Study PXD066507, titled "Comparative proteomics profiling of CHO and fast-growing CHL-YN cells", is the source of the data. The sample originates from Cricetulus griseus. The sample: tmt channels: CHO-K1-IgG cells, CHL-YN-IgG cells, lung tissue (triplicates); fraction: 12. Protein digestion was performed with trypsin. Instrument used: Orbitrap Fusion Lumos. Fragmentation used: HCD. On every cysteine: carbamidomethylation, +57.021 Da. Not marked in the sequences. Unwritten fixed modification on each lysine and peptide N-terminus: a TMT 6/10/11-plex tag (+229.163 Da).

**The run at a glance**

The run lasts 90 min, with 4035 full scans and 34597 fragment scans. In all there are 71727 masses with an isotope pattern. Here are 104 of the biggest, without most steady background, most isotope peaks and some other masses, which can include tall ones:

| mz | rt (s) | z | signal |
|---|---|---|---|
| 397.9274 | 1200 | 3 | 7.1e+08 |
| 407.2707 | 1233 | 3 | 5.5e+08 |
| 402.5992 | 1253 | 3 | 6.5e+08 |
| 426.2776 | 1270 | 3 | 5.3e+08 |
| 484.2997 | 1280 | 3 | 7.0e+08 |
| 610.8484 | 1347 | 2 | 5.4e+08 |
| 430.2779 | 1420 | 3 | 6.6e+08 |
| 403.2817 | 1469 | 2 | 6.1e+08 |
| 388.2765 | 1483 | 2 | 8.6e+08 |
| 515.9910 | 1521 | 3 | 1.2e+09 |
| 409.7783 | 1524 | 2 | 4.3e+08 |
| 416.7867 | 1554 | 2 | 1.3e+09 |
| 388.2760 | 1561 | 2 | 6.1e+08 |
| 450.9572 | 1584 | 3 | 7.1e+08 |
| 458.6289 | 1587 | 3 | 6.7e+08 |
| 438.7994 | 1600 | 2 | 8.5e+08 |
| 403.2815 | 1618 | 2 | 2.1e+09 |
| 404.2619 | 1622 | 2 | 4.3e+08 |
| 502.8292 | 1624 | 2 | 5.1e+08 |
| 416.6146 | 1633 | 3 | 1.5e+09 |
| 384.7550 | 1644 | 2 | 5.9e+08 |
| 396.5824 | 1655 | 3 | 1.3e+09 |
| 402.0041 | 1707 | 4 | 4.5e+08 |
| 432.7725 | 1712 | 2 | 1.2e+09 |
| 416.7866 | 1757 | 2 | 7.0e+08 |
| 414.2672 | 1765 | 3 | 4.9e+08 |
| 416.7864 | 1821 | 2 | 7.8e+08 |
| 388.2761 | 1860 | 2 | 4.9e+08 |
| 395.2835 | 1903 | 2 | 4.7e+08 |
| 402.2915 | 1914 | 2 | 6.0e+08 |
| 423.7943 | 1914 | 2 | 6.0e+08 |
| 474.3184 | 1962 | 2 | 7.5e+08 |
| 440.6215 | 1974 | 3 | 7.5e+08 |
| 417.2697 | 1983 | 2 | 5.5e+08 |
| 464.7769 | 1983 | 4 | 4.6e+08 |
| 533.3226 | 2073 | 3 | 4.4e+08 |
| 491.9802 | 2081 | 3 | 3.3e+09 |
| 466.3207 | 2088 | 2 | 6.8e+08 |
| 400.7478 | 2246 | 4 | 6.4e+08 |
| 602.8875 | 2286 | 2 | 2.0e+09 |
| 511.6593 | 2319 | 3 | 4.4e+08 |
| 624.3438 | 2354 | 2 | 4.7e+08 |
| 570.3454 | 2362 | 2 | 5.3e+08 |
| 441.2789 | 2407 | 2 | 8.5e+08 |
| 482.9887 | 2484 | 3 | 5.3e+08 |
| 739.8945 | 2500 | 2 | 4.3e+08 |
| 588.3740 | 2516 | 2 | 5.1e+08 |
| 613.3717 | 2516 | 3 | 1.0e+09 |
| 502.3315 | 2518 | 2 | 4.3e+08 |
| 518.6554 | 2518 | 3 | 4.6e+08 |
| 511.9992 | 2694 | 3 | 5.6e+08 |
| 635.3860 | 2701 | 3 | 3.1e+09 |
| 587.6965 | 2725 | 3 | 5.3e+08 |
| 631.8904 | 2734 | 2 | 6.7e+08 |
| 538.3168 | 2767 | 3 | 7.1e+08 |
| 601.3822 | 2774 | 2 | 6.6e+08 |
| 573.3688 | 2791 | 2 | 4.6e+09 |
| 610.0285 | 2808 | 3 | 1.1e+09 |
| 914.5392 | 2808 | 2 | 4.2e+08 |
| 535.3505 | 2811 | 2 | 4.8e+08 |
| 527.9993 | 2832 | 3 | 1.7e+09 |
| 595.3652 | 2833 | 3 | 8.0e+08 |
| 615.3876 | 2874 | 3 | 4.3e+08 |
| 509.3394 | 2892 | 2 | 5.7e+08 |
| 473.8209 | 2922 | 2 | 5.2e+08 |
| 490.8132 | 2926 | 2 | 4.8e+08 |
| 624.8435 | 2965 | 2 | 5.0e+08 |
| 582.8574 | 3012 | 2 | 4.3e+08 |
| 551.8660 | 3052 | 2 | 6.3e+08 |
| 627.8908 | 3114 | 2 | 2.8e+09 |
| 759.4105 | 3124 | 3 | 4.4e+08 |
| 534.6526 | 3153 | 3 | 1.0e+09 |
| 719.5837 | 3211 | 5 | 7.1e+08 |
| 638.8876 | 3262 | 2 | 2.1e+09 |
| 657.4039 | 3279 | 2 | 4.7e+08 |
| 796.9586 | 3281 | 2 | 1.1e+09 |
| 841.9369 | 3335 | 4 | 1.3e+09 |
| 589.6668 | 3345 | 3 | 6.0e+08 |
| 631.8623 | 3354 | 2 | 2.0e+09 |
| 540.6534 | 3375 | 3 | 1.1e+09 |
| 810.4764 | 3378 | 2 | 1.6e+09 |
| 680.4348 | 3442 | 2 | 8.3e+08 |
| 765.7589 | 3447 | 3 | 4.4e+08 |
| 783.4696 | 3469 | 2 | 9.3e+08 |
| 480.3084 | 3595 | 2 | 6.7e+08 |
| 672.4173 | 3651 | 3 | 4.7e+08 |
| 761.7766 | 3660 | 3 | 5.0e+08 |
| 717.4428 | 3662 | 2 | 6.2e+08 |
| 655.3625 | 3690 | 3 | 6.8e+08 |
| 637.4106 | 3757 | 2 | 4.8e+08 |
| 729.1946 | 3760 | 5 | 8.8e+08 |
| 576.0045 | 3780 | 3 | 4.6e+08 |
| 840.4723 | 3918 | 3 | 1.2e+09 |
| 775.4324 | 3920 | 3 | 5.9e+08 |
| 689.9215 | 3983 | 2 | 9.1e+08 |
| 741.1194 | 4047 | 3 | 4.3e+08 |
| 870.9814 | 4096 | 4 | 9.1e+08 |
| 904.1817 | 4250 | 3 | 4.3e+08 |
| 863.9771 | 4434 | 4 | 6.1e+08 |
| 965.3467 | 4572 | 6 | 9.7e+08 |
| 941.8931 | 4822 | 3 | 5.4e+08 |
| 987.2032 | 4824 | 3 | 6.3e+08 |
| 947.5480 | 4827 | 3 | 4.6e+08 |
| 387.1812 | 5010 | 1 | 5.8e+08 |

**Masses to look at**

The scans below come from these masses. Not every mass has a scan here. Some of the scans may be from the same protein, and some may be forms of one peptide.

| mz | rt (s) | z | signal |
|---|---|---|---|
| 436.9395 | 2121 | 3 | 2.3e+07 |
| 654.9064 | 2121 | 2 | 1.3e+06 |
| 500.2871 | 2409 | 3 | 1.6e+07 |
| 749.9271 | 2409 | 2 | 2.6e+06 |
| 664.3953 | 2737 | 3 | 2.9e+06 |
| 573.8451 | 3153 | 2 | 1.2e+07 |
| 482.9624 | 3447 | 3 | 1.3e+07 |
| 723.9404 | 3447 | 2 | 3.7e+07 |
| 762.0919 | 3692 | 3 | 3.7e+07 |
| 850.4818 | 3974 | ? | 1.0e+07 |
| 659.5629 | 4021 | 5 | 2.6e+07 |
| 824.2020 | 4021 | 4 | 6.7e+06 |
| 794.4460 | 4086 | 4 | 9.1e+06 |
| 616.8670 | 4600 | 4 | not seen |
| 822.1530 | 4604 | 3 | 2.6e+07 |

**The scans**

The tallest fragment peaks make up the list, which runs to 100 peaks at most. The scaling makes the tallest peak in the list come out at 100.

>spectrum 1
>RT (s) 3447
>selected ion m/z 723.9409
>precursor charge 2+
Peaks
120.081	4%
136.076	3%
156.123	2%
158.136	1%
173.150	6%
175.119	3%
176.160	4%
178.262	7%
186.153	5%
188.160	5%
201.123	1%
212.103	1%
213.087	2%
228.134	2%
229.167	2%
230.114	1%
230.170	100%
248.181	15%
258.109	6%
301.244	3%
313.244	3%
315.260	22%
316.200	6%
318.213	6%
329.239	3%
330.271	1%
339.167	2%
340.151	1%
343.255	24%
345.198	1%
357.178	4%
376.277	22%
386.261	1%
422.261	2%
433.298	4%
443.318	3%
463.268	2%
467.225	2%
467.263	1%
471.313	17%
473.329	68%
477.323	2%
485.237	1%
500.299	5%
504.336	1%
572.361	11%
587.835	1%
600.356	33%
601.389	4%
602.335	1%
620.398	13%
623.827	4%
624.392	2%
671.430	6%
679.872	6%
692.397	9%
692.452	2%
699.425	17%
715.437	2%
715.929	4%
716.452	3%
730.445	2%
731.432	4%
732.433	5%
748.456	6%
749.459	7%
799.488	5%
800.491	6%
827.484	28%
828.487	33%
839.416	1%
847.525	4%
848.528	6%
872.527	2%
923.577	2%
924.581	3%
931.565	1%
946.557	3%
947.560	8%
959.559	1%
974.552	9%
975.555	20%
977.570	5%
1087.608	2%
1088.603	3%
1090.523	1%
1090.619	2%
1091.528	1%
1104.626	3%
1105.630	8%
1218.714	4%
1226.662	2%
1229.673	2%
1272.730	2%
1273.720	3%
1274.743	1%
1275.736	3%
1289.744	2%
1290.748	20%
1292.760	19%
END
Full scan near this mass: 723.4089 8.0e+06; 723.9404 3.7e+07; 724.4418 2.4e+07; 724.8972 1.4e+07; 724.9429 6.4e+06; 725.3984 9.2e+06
Explained peaks: 120.081 (immonium F); 230.170 (whole tag); 315.260 (a1+); 339.167 (internal-QEV-H2O); 343.255 (b1+); 357.178 (internal-QEV); 376.277 (y1+); 443.318 (a2+); 471.313 (b2+); 473.329 (y2+); 485.237 (internal-QEVQ); 572.361 (a3+); 600.356 (b3+); 620.398 (y3+); 671.430 (a4+); 699.425 (b4+); 730.445 (y4-H2O+); 731.432 (y4-NH3+); 748.456 (y4+); 799.488 (a5+); 827.484 (b5+); 847.525 (y5+); 946.557 (a6+); 974.552 (b6+); 1087.608 (y7-NH3+); 1104.626 (y7+)
What it could be: {"IQEVQFPK": 0.99}

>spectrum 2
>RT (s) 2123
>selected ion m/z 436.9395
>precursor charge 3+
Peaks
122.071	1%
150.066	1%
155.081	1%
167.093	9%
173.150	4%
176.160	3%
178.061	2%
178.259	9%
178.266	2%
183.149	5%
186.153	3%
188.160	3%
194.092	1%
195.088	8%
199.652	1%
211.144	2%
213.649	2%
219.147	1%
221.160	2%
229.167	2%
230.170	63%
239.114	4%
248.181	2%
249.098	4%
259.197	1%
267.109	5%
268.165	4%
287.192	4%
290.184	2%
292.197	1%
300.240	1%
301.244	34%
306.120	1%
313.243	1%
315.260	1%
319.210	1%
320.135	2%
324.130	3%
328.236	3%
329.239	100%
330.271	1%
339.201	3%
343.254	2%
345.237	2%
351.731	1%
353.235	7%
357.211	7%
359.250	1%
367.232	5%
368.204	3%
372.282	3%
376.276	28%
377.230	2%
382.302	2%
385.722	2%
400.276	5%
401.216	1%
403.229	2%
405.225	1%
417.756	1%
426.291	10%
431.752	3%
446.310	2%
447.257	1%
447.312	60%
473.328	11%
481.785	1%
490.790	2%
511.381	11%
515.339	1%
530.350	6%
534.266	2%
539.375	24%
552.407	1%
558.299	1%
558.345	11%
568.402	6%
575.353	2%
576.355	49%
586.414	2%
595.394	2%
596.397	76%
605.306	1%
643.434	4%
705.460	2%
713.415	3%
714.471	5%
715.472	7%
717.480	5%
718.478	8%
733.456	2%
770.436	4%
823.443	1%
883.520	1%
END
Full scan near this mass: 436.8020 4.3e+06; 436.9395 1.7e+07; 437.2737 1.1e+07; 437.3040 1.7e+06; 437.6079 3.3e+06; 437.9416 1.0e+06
Explained peaks: 167.093 (internal-GH-CO); 183.149 (internal-PL-CO); 195.088 (internal-GH); 211.144 (internal-PL); 230.170 (whole tag); 239.114 (internal-HE-CO); 249.098 (internal-HE-H2O); 267.109 (internal-HE); 268.165 (internal-PLG); 301.244 (a1+); 306.120 (internal-GHE-H2O); 324.130 (internal-GHE); 329.239 (b1+); 357.211 (y4++); 359.250 (y1-NH3+); 367.232 (b5++); 376.276 (y1+); 385.722 (y5++); 405.225 (internal-PLGH); 426.291 (b2+); 431.752 (b6++); 447.312 (y2+); 481.785 (y7-H2O++); 490.790 (y7++); 511.381 (a3+); 534.266 (internal-PLGHE); 539.375 (b3+); 558.345 (y3-H2O+); 568.402 (a4+); 576.355 (y3+); 596.397 (b4+); 605.306 (internal-PLGHEA); 705.460 (a5+); 713.415 (y4+); 733.456 (b5+); 770.436 (y5+); 883.520 (y6+)
What it could be: {"VPLGHEAK": 0.99}

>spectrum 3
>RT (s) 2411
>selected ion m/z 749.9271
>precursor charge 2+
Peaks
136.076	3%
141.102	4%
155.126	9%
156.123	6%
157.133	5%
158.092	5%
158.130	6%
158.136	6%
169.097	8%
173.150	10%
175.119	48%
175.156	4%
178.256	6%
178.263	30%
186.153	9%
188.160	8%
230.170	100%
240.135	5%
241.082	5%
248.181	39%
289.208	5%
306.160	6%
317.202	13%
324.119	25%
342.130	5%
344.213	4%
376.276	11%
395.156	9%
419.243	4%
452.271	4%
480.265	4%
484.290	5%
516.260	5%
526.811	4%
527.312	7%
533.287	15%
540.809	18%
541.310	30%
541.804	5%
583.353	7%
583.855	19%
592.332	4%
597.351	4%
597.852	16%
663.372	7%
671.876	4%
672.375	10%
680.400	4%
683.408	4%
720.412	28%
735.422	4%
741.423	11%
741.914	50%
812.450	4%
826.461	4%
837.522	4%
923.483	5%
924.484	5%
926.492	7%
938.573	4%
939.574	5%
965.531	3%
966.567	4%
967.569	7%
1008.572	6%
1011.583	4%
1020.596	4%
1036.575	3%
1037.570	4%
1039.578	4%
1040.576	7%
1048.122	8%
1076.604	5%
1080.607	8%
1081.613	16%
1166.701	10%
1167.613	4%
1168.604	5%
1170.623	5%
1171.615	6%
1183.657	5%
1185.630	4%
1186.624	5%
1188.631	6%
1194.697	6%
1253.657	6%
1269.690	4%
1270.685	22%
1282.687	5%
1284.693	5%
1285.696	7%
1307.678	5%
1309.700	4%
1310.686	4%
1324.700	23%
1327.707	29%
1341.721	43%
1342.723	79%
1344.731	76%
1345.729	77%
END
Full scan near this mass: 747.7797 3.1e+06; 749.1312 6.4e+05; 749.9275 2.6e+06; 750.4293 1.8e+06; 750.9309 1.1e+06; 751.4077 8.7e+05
Explained peaks: 136.076 (immonium Y); 158.092 (y1-NH3+); 175.119 (y1+); 230.170 (whole tag); 289.208 (a1+); 306.160 (y2+); 317.202 (b1+); 419.243 (y3+); 452.271 (a2+); 480.265 (b2+); 516.260 (y4-NH3+); 533.287 (y4+); 540.809 (b5++); 597.351 (b6++); 837.522 (b3+); 938.573 (a4+); 939.574 (a4+ iso1); 966.567 (b4+); 1080.607 (b5+)
What it could be: {"SYKENIMR": 0.90}

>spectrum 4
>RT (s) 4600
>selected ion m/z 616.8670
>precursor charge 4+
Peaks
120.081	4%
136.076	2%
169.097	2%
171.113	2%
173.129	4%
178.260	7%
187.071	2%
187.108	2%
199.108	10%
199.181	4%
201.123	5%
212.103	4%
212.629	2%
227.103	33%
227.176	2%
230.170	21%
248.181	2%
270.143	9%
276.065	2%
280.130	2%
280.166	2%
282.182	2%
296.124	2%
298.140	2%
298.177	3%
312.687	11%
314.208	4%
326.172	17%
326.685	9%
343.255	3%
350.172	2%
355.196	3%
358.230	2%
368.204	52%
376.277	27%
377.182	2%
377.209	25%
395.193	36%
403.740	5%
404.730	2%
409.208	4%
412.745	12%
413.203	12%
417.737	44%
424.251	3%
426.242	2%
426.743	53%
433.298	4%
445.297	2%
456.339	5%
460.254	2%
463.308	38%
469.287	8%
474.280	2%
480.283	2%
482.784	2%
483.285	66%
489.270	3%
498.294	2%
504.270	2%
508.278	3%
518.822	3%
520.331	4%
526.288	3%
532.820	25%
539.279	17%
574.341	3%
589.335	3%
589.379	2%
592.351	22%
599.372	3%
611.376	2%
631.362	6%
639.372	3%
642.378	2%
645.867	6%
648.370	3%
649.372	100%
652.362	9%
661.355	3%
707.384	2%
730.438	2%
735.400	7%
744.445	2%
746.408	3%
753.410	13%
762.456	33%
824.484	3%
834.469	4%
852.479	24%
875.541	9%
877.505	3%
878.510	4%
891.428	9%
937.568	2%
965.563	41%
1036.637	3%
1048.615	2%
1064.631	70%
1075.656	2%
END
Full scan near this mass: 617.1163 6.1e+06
Explained peaks: 169.097 (internal-VS-H2O); 171.113 (internal-LG); 173.129 (internal-TV-CO); 187.071 (internal-GE); 187.108 (internal-VS); 199.108 (internal-PE-CO); 199.181 (internal-LL-CO); 201.123 (internal-TV); 212.629 (b2++); 227.103 (internal-PE); 227.176 (internal-LL); 230.170 (whole tag); 270.143 (b3++); 314.208 (internal-ITV); 326.172 (internal-VPE); 326.685 (b4++); 368.204 (b5-H2O++); 376.277 (y1+); 377.209 (b5++); 413.203 (internal-PEVS); 417.737 (b6-H2O++); 424.251 (b2+); 426.743 (b6++); 445.297 (y2-H2O+); 463.308 (y2+); 474.280 (b7-H2O++); 483.285 (b7++); 526.288 (internal-PEVSL); 532.820 (b8++); 539.279 (b3+); 574.341 (y3-H2O+); 592.351 (y3+); 631.362 (y4-H2O+); 639.372 (internal-PEVSLL); 645.867 (b10++); 649.372 (y4+); 652.362 (b4+); 735.400 (b5-H2O+); 744.445 (y5-H2O+); 753.410 (b5+); 762.456 (y5+); 824.484 (a6+); 834.469 (b6-H2O+); 852.479 (b6+); 875.541 (y6+); 937.568 (a7+); 965.563 (b7+); 1036.637 (a8+); 1064.631 (b8+); 1075.656 (y8+)
What it could be: {"GHDITVLVPEVSLLLGESK": 0.99}

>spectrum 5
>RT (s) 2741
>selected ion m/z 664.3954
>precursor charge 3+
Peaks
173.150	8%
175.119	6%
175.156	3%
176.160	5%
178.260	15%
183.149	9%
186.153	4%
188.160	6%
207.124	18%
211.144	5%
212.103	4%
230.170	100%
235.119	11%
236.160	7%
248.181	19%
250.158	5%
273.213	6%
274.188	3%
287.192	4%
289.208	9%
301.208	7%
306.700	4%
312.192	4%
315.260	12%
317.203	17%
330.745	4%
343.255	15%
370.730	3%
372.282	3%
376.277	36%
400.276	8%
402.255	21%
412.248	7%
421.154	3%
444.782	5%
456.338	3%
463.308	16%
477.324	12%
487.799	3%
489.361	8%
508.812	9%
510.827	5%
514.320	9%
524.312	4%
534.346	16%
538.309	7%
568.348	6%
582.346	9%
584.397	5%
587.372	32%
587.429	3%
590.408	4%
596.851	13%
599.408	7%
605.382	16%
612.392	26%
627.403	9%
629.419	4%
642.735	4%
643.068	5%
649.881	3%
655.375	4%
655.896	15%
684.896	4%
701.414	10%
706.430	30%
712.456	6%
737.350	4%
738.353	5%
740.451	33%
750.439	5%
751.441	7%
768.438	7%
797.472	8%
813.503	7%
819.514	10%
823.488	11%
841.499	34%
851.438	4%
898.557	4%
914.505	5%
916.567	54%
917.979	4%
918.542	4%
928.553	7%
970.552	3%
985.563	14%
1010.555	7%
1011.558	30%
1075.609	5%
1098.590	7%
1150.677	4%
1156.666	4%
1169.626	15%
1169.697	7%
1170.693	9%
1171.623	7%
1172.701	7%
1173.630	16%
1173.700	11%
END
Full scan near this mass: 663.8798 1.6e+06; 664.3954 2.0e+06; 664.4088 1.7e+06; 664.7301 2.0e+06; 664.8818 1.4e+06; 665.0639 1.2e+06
Explained peaks: 230.170 (whole tag); 273.213 (a1+); 301.208 (b1+); 312.192 (internal-TPL); 376.277 (y1+); 402.255 (b2+); 463.308 (y2+); 534.346 (y3+); 538.309 (b8++); 584.397 (a4+); 587.372 (y4-H2O+); 605.382 (y4+); 612.392 (b4+); 684.896 (b11-H2O++); 706.430 (y5+); 712.456 (a5+); 740.451 (b5+); 813.503 (a6+); 819.514 (y6+); 823.488 (b6-H2O+); 841.499 (b6+); 898.557 (y7-H2O+); 916.567 (y7+); 1075.609 (b8+); 1150.677 (y9+)
What it could be: {"ATPLQTPHPLTAASK": 0.99}
Looks chimeric with: SPYCITK [z=2] - 477.324 (y2+); 590.408 (y3+); 737.350 (b4+); 750.439 (y4+); 1010.555 (y6+)

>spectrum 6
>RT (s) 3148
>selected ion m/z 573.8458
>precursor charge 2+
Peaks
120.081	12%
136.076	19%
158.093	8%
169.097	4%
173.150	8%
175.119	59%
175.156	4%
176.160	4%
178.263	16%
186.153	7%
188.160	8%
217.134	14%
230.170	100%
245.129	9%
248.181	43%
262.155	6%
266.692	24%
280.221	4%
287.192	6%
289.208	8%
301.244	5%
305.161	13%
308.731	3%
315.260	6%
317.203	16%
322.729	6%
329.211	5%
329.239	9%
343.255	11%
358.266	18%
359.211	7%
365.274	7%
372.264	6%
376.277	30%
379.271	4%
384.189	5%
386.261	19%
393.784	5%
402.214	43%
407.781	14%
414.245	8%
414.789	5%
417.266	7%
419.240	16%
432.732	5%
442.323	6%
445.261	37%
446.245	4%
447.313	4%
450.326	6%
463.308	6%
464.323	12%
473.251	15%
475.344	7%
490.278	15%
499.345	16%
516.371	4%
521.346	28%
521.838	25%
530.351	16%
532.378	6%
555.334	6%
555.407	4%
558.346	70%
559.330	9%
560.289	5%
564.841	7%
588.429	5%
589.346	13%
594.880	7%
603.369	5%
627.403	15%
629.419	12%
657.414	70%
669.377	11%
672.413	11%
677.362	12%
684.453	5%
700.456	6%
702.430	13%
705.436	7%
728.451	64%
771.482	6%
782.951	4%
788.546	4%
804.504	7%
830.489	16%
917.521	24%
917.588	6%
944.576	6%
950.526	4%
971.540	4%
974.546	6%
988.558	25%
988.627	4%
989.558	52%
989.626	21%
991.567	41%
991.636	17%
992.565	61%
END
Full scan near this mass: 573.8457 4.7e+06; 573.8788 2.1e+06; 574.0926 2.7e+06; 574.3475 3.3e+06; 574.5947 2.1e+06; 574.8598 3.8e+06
Explained peaks: 120.081 (immonium F); 158.093 (y1-NH3+); 175.119 (y1+); 230.170 (whole tag); 289.208 (a1+); 305.161 (y2-NH3+); 317.203 (b1+); 402.214 (y3-NH3+); 417.266 (a2+); 419.240 (y3+); 445.261 (b2+); 473.251 (y4-NH3+); 490.278 (y4+); 530.351 (a3+); 558.346 (b3+); 564.841 (prec-H2O++); 589.346 (y5+); 629.419 (a4+); 657.414 (b4+); 700.456 (a5+); 702.430 (y6+); 728.451 (b5+); 830.489 (y7+)
What it could be: {"SQLVAPFR": 0.99}

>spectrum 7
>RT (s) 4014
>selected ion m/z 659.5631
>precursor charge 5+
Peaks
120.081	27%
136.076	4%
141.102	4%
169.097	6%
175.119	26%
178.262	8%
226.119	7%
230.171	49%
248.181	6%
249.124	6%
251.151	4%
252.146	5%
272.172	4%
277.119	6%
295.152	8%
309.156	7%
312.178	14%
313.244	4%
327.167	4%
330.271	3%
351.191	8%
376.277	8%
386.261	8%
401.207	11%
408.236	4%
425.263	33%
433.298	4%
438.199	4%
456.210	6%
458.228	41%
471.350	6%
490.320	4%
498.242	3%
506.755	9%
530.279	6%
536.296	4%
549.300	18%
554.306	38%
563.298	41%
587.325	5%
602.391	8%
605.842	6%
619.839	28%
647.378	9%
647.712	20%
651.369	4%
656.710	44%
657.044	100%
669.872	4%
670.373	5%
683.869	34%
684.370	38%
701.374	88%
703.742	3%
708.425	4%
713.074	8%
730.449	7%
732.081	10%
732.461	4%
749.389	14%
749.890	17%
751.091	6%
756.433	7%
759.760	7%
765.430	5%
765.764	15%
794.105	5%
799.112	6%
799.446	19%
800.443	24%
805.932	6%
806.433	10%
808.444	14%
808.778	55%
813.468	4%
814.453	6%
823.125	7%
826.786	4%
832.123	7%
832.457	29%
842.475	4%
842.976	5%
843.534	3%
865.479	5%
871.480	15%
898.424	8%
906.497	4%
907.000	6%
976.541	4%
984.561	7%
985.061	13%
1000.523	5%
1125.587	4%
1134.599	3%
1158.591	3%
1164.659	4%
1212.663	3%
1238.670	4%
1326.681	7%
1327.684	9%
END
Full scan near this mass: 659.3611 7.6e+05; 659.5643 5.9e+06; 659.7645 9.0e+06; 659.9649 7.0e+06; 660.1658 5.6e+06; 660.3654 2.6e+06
Explained peaks: 120.081 (immonium F); 141.102 (internal-PA-CO); 169.097 (internal-PA); 175.119 (y1+); 226.119 (internal-PAG); 230.171 (whole tag); 249.124 (internal-FE-CO); 251.151 (internal-LH); 277.119 (internal-FE); 295.152 (y2-NH3+); 312.178 (y2+); 327.167 (internal-PAGT); 351.191 (y5++); 401.207 (b5++); 408.236 (y3-NH3+); 425.263 (y3+); 456.210 (internal-PAGTE); 458.228 (b6++); 471.350 (internal-LK); 498.242 (b7-NH3++); 506.755 (b7++); 530.279 (b3+); 536.296 (y4-H2O+); 554.306 (y4+); 563.298 (b8++); 602.391 (internal-MLK); 619.839 (b9++); 656.710 (b13+++); 657.044 (b13+++ iso1); 683.869 (b10++); 684.370 (b10++ iso1); 701.374 (y5+); 730.449 (internal-QMLK); 749.389 (b11++); 749.890 (b11++ iso1); 765.430 (b17+++); 800.443 (y6+); 805.932 (b12++); 806.433 (b12++ iso1); 808.444 (b18+++); 832.123 (b19+++); 842.475 (y13++); 842.976 (y13++ iso1); 871.480 (y7+); 898.424 (b6-NH3+); 984.561 (b13++); 985.061 (b13++ iso1); 1000.523 (y8+); 1125.587 (b8+); 1158.591 (y10+); 1238.670 (b9+); 1326.681 (y12+); 1327.684 (y12+ iso1)
What it could be: {"QGDRDNPLIQMLKPAGTEAVFELHR": 0.99}

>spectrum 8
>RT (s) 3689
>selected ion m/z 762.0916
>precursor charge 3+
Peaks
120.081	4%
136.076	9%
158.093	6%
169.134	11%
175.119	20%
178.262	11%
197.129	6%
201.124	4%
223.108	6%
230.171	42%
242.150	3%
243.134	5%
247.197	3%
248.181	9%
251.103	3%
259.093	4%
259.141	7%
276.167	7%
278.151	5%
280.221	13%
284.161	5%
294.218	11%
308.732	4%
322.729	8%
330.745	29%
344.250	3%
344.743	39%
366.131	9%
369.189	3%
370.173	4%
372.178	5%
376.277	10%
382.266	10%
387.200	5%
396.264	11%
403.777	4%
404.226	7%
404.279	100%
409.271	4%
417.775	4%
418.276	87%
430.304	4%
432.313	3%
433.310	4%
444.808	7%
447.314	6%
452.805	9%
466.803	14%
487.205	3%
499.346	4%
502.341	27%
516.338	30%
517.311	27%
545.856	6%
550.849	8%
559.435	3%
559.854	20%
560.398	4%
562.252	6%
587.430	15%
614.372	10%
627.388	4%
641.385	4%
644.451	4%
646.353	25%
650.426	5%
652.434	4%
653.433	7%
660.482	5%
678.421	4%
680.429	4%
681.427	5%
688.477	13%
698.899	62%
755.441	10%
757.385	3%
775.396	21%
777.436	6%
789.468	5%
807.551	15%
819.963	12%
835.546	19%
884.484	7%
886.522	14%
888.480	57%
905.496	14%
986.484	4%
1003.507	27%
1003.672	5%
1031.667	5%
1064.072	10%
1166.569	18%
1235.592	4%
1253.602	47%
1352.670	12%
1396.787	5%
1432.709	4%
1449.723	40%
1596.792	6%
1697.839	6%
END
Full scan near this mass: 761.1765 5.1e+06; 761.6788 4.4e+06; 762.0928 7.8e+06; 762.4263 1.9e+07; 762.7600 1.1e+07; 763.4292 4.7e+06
Explained peaks: 120.081 (immonium F); 136.076 (immonium Y); 158.093 (y1-NH3+); 169.134 (internal-PV-CO); 175.119 (y1+); 197.129 (internal-PV); 223.108 (internal-SY-CO); 230.171 (whole tag); 242.150 (internal-LQ); 243.134 (internal-LE); 251.103 (internal-SY); 259.093 (internal-EE); 259.141 (y2-NH3+); 276.167 (y2+); 284.161 (internal-PVS); 294.218 (b1++); 344.743 (b2++); 366.131 (internal-SYD); 372.178 (internal-LEE); 387.200 (y3-NH3+); 404.226 (y3+); 409.271 (b3-H2O++); 418.276 (b3++); 466.803 (b4++); 487.205 (internal-DLEE); 516.338 (b5++); 517.311 (y4+); 550.849 (b6-H2O++); 559.435 (a1+); 559.854 (b6++); 562.252 (internal-PVSYD); 587.430 (b1+); 641.385 (b7++); 646.353 (y5+); 660.482 (a2+); 688.477 (b2+); 698.899 (b8++); 755.441 (b9++); 757.385 (y6-H2O+); 775.396 (y6+); 807.551 (a3+); 819.963 (b10++); 835.546 (b3+); 884.484 (b11++); 888.480 (y7+); 986.484 (y8-NH3+); 1003.507 (y8+); 1003.672 (a5+); 1031.667 (b5+); 1166.569 (y9+); 1235.592 (y10-H2O+); 1253.602 (y10+); 1352.670 (y11+); 1396.787 (b8+); 1432.709 (y12-NH3+); 1449.723 (y12+); 1596.792 (y13+); 1697.839 (y14+)
What it could be: {"KTFPVSYDLEELQTR": 0.99}

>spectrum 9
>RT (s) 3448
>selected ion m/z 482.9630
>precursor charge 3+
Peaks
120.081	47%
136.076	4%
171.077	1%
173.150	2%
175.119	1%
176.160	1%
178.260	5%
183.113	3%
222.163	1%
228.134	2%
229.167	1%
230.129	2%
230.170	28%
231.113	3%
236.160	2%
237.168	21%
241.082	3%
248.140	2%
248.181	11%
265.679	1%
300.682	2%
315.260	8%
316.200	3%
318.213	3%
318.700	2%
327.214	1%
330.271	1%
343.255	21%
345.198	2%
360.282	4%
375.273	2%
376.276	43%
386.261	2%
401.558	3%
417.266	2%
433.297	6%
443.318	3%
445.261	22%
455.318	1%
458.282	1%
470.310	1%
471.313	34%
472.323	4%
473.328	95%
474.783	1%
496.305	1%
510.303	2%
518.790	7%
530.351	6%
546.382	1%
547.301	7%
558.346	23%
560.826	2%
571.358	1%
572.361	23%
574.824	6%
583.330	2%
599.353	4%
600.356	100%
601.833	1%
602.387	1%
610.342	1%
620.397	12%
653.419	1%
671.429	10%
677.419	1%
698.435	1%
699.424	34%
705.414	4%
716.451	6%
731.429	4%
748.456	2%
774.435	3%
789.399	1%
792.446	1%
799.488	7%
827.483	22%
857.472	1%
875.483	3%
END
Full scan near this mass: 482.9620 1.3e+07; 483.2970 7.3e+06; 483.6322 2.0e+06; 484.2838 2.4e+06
The same neutral mass as scan 1, at another charge and at about the same time. Recurring here: that scan's b2+, b3+, b4+, b5+, y1+, y2+, y3+ and y4+.
Explained peaks: 120.081 (immonium F); 228.134 (internal-VQ); 230.170 (whole tag); 237.168 (y2++); 315.260 (a1+); 343.255 (b1+); 376.276 (y1+); 443.318 (a2+); 455.318 (y2-H2O+); 471.313 (b2+); 473.328 (y2+); 572.361 (a3+); 583.330 (b3-NH3+); 600.356 (b3+); 602.387 (y3-H2O+); 620.397 (y3+); 671.429 (a4+); 699.424 (b4+); 731.429 (y4-NH3+); 748.456 (y4+); 799.488 (a5+); 827.483 (b5+)
What it could be: {"IQEVQFPK": 0.99}

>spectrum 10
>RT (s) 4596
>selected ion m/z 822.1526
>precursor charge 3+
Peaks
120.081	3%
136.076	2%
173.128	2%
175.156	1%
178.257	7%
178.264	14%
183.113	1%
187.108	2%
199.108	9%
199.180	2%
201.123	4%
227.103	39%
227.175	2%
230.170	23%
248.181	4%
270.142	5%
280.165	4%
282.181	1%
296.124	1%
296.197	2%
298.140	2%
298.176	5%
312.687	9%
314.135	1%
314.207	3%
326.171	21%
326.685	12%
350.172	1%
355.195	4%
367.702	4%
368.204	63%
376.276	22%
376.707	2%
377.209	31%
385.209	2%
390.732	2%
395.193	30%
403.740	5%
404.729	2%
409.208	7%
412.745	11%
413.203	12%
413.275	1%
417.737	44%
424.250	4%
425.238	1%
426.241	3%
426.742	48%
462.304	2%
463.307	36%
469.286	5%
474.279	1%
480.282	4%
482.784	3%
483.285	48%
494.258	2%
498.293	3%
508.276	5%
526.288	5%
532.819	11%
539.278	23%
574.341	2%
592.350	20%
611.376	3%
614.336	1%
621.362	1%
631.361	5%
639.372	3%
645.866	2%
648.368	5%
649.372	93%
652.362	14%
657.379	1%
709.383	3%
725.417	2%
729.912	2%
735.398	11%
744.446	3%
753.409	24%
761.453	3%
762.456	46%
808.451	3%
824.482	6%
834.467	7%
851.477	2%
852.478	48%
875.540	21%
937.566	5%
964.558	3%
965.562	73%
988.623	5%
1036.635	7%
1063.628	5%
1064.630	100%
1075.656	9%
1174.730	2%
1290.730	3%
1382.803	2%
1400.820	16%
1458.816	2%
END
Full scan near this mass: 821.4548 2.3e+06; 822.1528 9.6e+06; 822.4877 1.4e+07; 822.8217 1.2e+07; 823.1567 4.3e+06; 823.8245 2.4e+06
Same neutral mass as scan 4, at another charge and at about the same time. Recurring here: scan 4's b10++, y1+, y2+, y3+, y4+, y5+, y6+ and y8+.
Explained peaks: 173.128 (internal-TV-CO); 183.113 (internal-TV-H2O); 187.108 (internal-VS); 199.108 (internal-PE-CO); 199.180 (internal-LL-CO); 201.123 (internal-TV); 227.103 (internal-PE); 227.175 (internal-LL); 230.170 (whole tag); 270.142 (b3++); 296.197 (internal-ITV-H2O); 314.207 (internal-ITV); 326.171 (internal-VPE); 326.685 (b4++); 368.204 (b5-H2O++); 376.276 (y1+); 377.209 (b5++); 413.203 (internal-PEVS); 413.275 (internal-TVLV); 417.737 (b6-H2O++); 424.250 (b2+); 425.238 (internal-VPEV); 426.742 (b6++); 463.307 (y2+); 474.279 (b7-H2O++); 483.285 (b7++); 526.288 (internal-PEVSL); 532.819 (b8++); 539.278 (b3+); 574.341 (y3-H2O+); 592.350 (y3+); 631.361 (y4-H2O+); 639.372 (internal-PEVSLL); 645.866 (b10++); 649.372 (y4+); 652.362 (b4+); 725.417 (a5+); 729.912 (b12-H2O++); 735.398 (b5-H2O+); 744.446 (y5-H2O+); 753.409 (b5+); 762.456 (y5+); 824.482 (a6+); 834.467 (b6-H2O+); 852.478 (b6+); 875.540 (y6+); 937.566 (a7+); 965.562 (b7+); 988.623 (y7+); 1036.635 (a8+); 1064.630 (b8+); 1075.656 (y8+); 1174.730 (y9+); 1290.730 (b10+); 1382.803 (y11-H2O+); 1400.820 (y11+); 1458.816 (b12-H2O+)
What it could be: {"GHDITVLVPEVSLLLGESK": 0.99}

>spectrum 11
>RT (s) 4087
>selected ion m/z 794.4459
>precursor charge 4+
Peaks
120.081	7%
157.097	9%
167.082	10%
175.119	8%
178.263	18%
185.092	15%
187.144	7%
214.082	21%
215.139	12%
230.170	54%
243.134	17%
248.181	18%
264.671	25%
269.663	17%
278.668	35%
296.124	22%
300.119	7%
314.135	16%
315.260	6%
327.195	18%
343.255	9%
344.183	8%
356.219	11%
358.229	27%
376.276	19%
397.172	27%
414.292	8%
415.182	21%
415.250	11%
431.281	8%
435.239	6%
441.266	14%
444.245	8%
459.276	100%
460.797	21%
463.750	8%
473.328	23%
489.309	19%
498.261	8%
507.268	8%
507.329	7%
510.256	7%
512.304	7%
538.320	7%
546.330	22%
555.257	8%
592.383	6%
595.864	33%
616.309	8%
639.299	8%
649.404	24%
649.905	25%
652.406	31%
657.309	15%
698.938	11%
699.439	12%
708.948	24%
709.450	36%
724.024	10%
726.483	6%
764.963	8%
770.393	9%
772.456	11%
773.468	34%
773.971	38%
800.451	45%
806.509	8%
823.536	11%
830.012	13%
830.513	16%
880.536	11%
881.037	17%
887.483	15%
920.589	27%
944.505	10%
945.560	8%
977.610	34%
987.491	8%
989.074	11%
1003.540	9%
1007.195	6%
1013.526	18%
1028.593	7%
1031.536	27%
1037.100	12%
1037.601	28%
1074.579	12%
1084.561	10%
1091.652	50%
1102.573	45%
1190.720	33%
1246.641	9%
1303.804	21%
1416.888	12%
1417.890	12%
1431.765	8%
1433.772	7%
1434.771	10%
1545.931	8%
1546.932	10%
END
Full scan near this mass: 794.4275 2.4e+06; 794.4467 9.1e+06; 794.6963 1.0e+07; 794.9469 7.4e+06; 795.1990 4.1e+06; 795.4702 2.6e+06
Explained peaks: 120.081 (immonium F); 157.097 (internal-PS-CO); 167.082 (internal-PS-H2O); 185.092 (internal-PS); 187.144 (internal-TL-CO); 215.139 (internal-TL); 230.170 (whole tag); 243.134 (internal-LE); 296.124 (internal-PSE-H2O); 314.135 (internal-PSE); 344.183 (internal-ETL); 356.219 (internal-LEL); 358.229 (b1+); 376.276 (y1+); 415.182 (internal-PSET); 431.281 (a2+); 441.266 (b2-H2O+); 459.276 (b2+); 460.797 (y6++); 473.328 (y2+); 489.309 (y7++); 538.320 (b3-H2O+); 546.330 (y8++); 595.864 (y9++); 652.406 (y10++); 657.309 (internal-PSETLE); 708.948 (y11++); 709.450 (y4-NH3+); 726.483 (y4+); 764.963 (y12-NH3++); 772.456 (a5+); 773.468 (y12++); 773.971 (y12++ iso1); 800.451 (b5+); 806.509 (y5-NH3+); 823.536 (y5+); 830.012 (y13++); 830.513 (y13++ iso1); 880.536 (y14++); 881.037 (y14++ iso1); 887.483 (b6+); 920.589 (y6+); 944.505 (b7+); 977.610 (y7+); 1003.540 (a8+); 1013.526 (b8-H2O+); 1028.593 (y17-NH3++); 1031.536 (b8+); 1037.100 (y17++); 1037.601 (y17++ iso1); 1074.579 (a9+); 1084.561 (b9-H2O+); 1091.652 (y8+); 1102.573 (b9+); 1190.720 (y9+); 1303.804 (y10+); 1416.888 (y11+); 1417.890 (y11+ iso1); 1545.931 (y12+); 1546.932 (y12+ iso1)
What it could be: {"QTPPFSGSAPSETLELLVNGPPPRPK": 0.99}

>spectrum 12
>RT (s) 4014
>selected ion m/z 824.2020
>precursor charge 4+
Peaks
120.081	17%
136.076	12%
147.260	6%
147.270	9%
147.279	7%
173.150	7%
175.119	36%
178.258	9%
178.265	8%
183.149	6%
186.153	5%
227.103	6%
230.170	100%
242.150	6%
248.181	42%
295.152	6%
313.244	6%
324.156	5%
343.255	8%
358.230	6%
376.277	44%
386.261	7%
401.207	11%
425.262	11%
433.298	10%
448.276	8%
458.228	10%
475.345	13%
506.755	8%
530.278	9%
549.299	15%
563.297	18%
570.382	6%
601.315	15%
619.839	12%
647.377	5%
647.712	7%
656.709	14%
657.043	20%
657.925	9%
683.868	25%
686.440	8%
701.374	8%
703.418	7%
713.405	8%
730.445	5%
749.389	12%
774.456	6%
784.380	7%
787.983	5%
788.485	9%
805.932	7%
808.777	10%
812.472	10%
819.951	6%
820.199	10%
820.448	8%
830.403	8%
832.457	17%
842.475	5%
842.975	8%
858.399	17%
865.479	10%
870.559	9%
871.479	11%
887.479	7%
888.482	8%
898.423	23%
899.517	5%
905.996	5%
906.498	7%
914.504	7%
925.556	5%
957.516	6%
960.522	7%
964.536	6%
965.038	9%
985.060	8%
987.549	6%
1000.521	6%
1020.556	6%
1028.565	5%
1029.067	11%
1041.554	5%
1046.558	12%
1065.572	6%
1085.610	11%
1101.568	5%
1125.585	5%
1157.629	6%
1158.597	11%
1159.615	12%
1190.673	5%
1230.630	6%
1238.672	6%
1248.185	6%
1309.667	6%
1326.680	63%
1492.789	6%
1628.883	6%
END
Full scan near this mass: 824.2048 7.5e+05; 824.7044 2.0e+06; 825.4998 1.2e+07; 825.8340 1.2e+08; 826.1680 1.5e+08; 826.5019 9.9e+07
Same neutral mass as scan 7, in a different charge state and at about the same time. Recurring here: scan 7's y1+, y3+, y5+, y7+, y8+, y10+, y12+ and y13++.
Explained peaks: 120.081 (immonium F); 175.119 (y1+); 230.170 (whole tag); 295.152 (y2-NH3+); 358.230 (b1+); 401.207 (b5++); 425.262 (y3+); 458.228 (b6++); 506.755 (b7++); 530.278 (b3+); 563.297 (b8++); 619.839 (b9++); 656.709 (b13+++); 657.043 (b13+++ iso1); 683.868 (b10++); 701.374 (y5+); 730.445 (internal-QMLK); 749.389 (b11++); 784.380 (b5-NH3+); 805.932 (b12++); 819.951 (prec-NH3++++); 820.199 (prec-NH3++++ iso1); 820.448 (prec-NH3++++ iso2); 842.475 (y13++); 842.975 (y13++ iso1); 871.479 (y7+); 898.423 (b6-NH3+); 960.522 (y23+++); 964.536 (y15++); 965.038 (y15++ iso1); 1000.521 (y8+); 1028.565 (y16++); 1029.067 (y16++ iso1); 1101.568 (y9+); 1125.585 (b8+); 1158.597 (y10+); 1238.672 (b9+); 1309.667 (y12-NH3+); 1326.680 (y12+)
What it could be: {"QGDRDNPLIQMLKPAGTEAVFELHR": 0.99}

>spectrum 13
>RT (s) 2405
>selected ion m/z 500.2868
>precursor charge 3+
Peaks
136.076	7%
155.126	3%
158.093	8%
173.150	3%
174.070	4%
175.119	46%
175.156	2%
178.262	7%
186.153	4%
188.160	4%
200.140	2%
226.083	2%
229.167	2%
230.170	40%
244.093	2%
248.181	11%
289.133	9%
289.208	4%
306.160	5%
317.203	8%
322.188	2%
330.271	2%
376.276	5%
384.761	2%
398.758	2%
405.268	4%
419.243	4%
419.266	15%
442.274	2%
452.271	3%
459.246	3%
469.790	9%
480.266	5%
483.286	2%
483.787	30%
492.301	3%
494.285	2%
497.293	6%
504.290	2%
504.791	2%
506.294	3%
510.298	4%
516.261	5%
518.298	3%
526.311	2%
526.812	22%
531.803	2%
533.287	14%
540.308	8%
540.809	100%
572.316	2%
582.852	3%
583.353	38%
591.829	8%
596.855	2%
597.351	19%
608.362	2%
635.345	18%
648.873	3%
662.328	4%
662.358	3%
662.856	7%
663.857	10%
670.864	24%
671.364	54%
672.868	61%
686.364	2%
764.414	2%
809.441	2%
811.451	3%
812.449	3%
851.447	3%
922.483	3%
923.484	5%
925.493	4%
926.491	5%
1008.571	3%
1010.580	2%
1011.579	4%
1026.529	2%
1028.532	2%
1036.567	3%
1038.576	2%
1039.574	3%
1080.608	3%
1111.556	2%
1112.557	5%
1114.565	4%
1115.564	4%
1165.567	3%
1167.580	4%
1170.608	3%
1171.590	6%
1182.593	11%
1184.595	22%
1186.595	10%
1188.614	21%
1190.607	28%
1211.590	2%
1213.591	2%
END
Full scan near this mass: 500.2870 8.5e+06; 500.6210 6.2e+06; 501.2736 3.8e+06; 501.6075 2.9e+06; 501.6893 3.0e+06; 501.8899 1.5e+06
Same neutral mass as scan 3, in a different charge state and at about the same time. Recurring here: scan 3's b2+, b5+, b5++, b6++, y1+, y2+, y3+ and y4+.
Explained peaks: 136.076 (immonium Y); 158.093 (y1-NH3+); 175.119 (y1+); 230.170 (whole tag); 289.133 (y2-NH3+); 289.208 (a1+); 306.160 (y2+); 317.203 (b1+); 419.243 (y3+); 419.266 (b3++); 452.271 (a2+); 480.266 (b2+); 483.787 (b4++); 494.285 (prec-H2O+++); 510.298 (y6++); 516.261 (y4-NH3+); 531.803 (b5-H2O++); 533.287 (y4+); 540.809 (b5++); 591.829 (y7++); 597.351 (b6++); 662.328 (y5+); 764.414 (internal-YKEN); 1080.608 (b5+)
What it could be: {"SYKENIMR": 0.99}

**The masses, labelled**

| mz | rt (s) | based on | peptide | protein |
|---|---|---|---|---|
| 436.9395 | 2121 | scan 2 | VPLGHEAK | Alpha-1B-glycoprotein isoform X2 (A0A9J7H654) |
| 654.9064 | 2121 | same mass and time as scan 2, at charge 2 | VPLGHEAK | Alpha-1B-glycoprotein isoform X2 (A0A9J7H654) |
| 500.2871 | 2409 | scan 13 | SYKENIMR | UDP-glucuronosyltransferase (A0A8C2L8W6) |
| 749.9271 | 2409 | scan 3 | SYKENIMR | UDP-glucuronosyltransferase (A0A8C2L8W6) |
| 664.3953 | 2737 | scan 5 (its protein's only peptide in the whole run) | ATPLQTPHPLTAASK | Lama5 (rests on one peptide) |
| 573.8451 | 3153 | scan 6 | SQLVAPFR | UDP-glucuronosyltransferase (A0A8C2L8W6) |
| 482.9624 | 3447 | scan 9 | IQEVQFPK | Alpha-1B-glycoprotein isoform X2 (A0A9J7H654) |
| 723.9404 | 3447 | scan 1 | IQEVQFPK | Alpha-1B-glycoprotein isoform X2 (A0A9J7H654) |
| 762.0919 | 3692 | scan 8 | KTFPVSYDLEELQTR | UDP-glucuronosyltransferase (A0A8C2L8W6) |
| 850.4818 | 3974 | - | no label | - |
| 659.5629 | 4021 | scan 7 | QGDRDNPLIQMLKPAGTEAVFELHR | Alpha-1B-glycoprotein isoform X2 (A0A9J7H654) |
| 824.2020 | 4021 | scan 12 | QGDRDNPLIQMLKPAGTEAVFELHR | Alpha-1B-glycoprotein isoform X2 (A0A9J7H654) |
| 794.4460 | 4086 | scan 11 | QTPPFSGSAPSETLELLVNGPPPRPK | Alpha-1B-glycoprotein isoform X2 (A0A9J7H654) |
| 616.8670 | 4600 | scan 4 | GHDITVLVPEVSLLLGESK | UDP-glucuronosyltransferase (A0A8C2L8W6) |
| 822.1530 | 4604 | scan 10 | GHDITVLVPEVSLLLGESK | UDP-glucuronosyltransferase (A0A8C2L8W6) |

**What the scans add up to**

- Scans 1, 2, 7, 9, 11 and 12: 4 peptides of Alpha-1B-glycoprotein isoform X2 (LOC100759976, A0A9J7H654). These scans cover residues 66-73, 356-380, 396-421 and 430-437 of its 714 residues.
- Scans 3, 4, 6, 8, 10 and 13: 4 peptides of UDP-glucuronosyltransferase (LOC100755423, A0A8C2L8W6). These scans cover residues 55-73, 78-92, 105-112 and 435-442 of its 533 residues.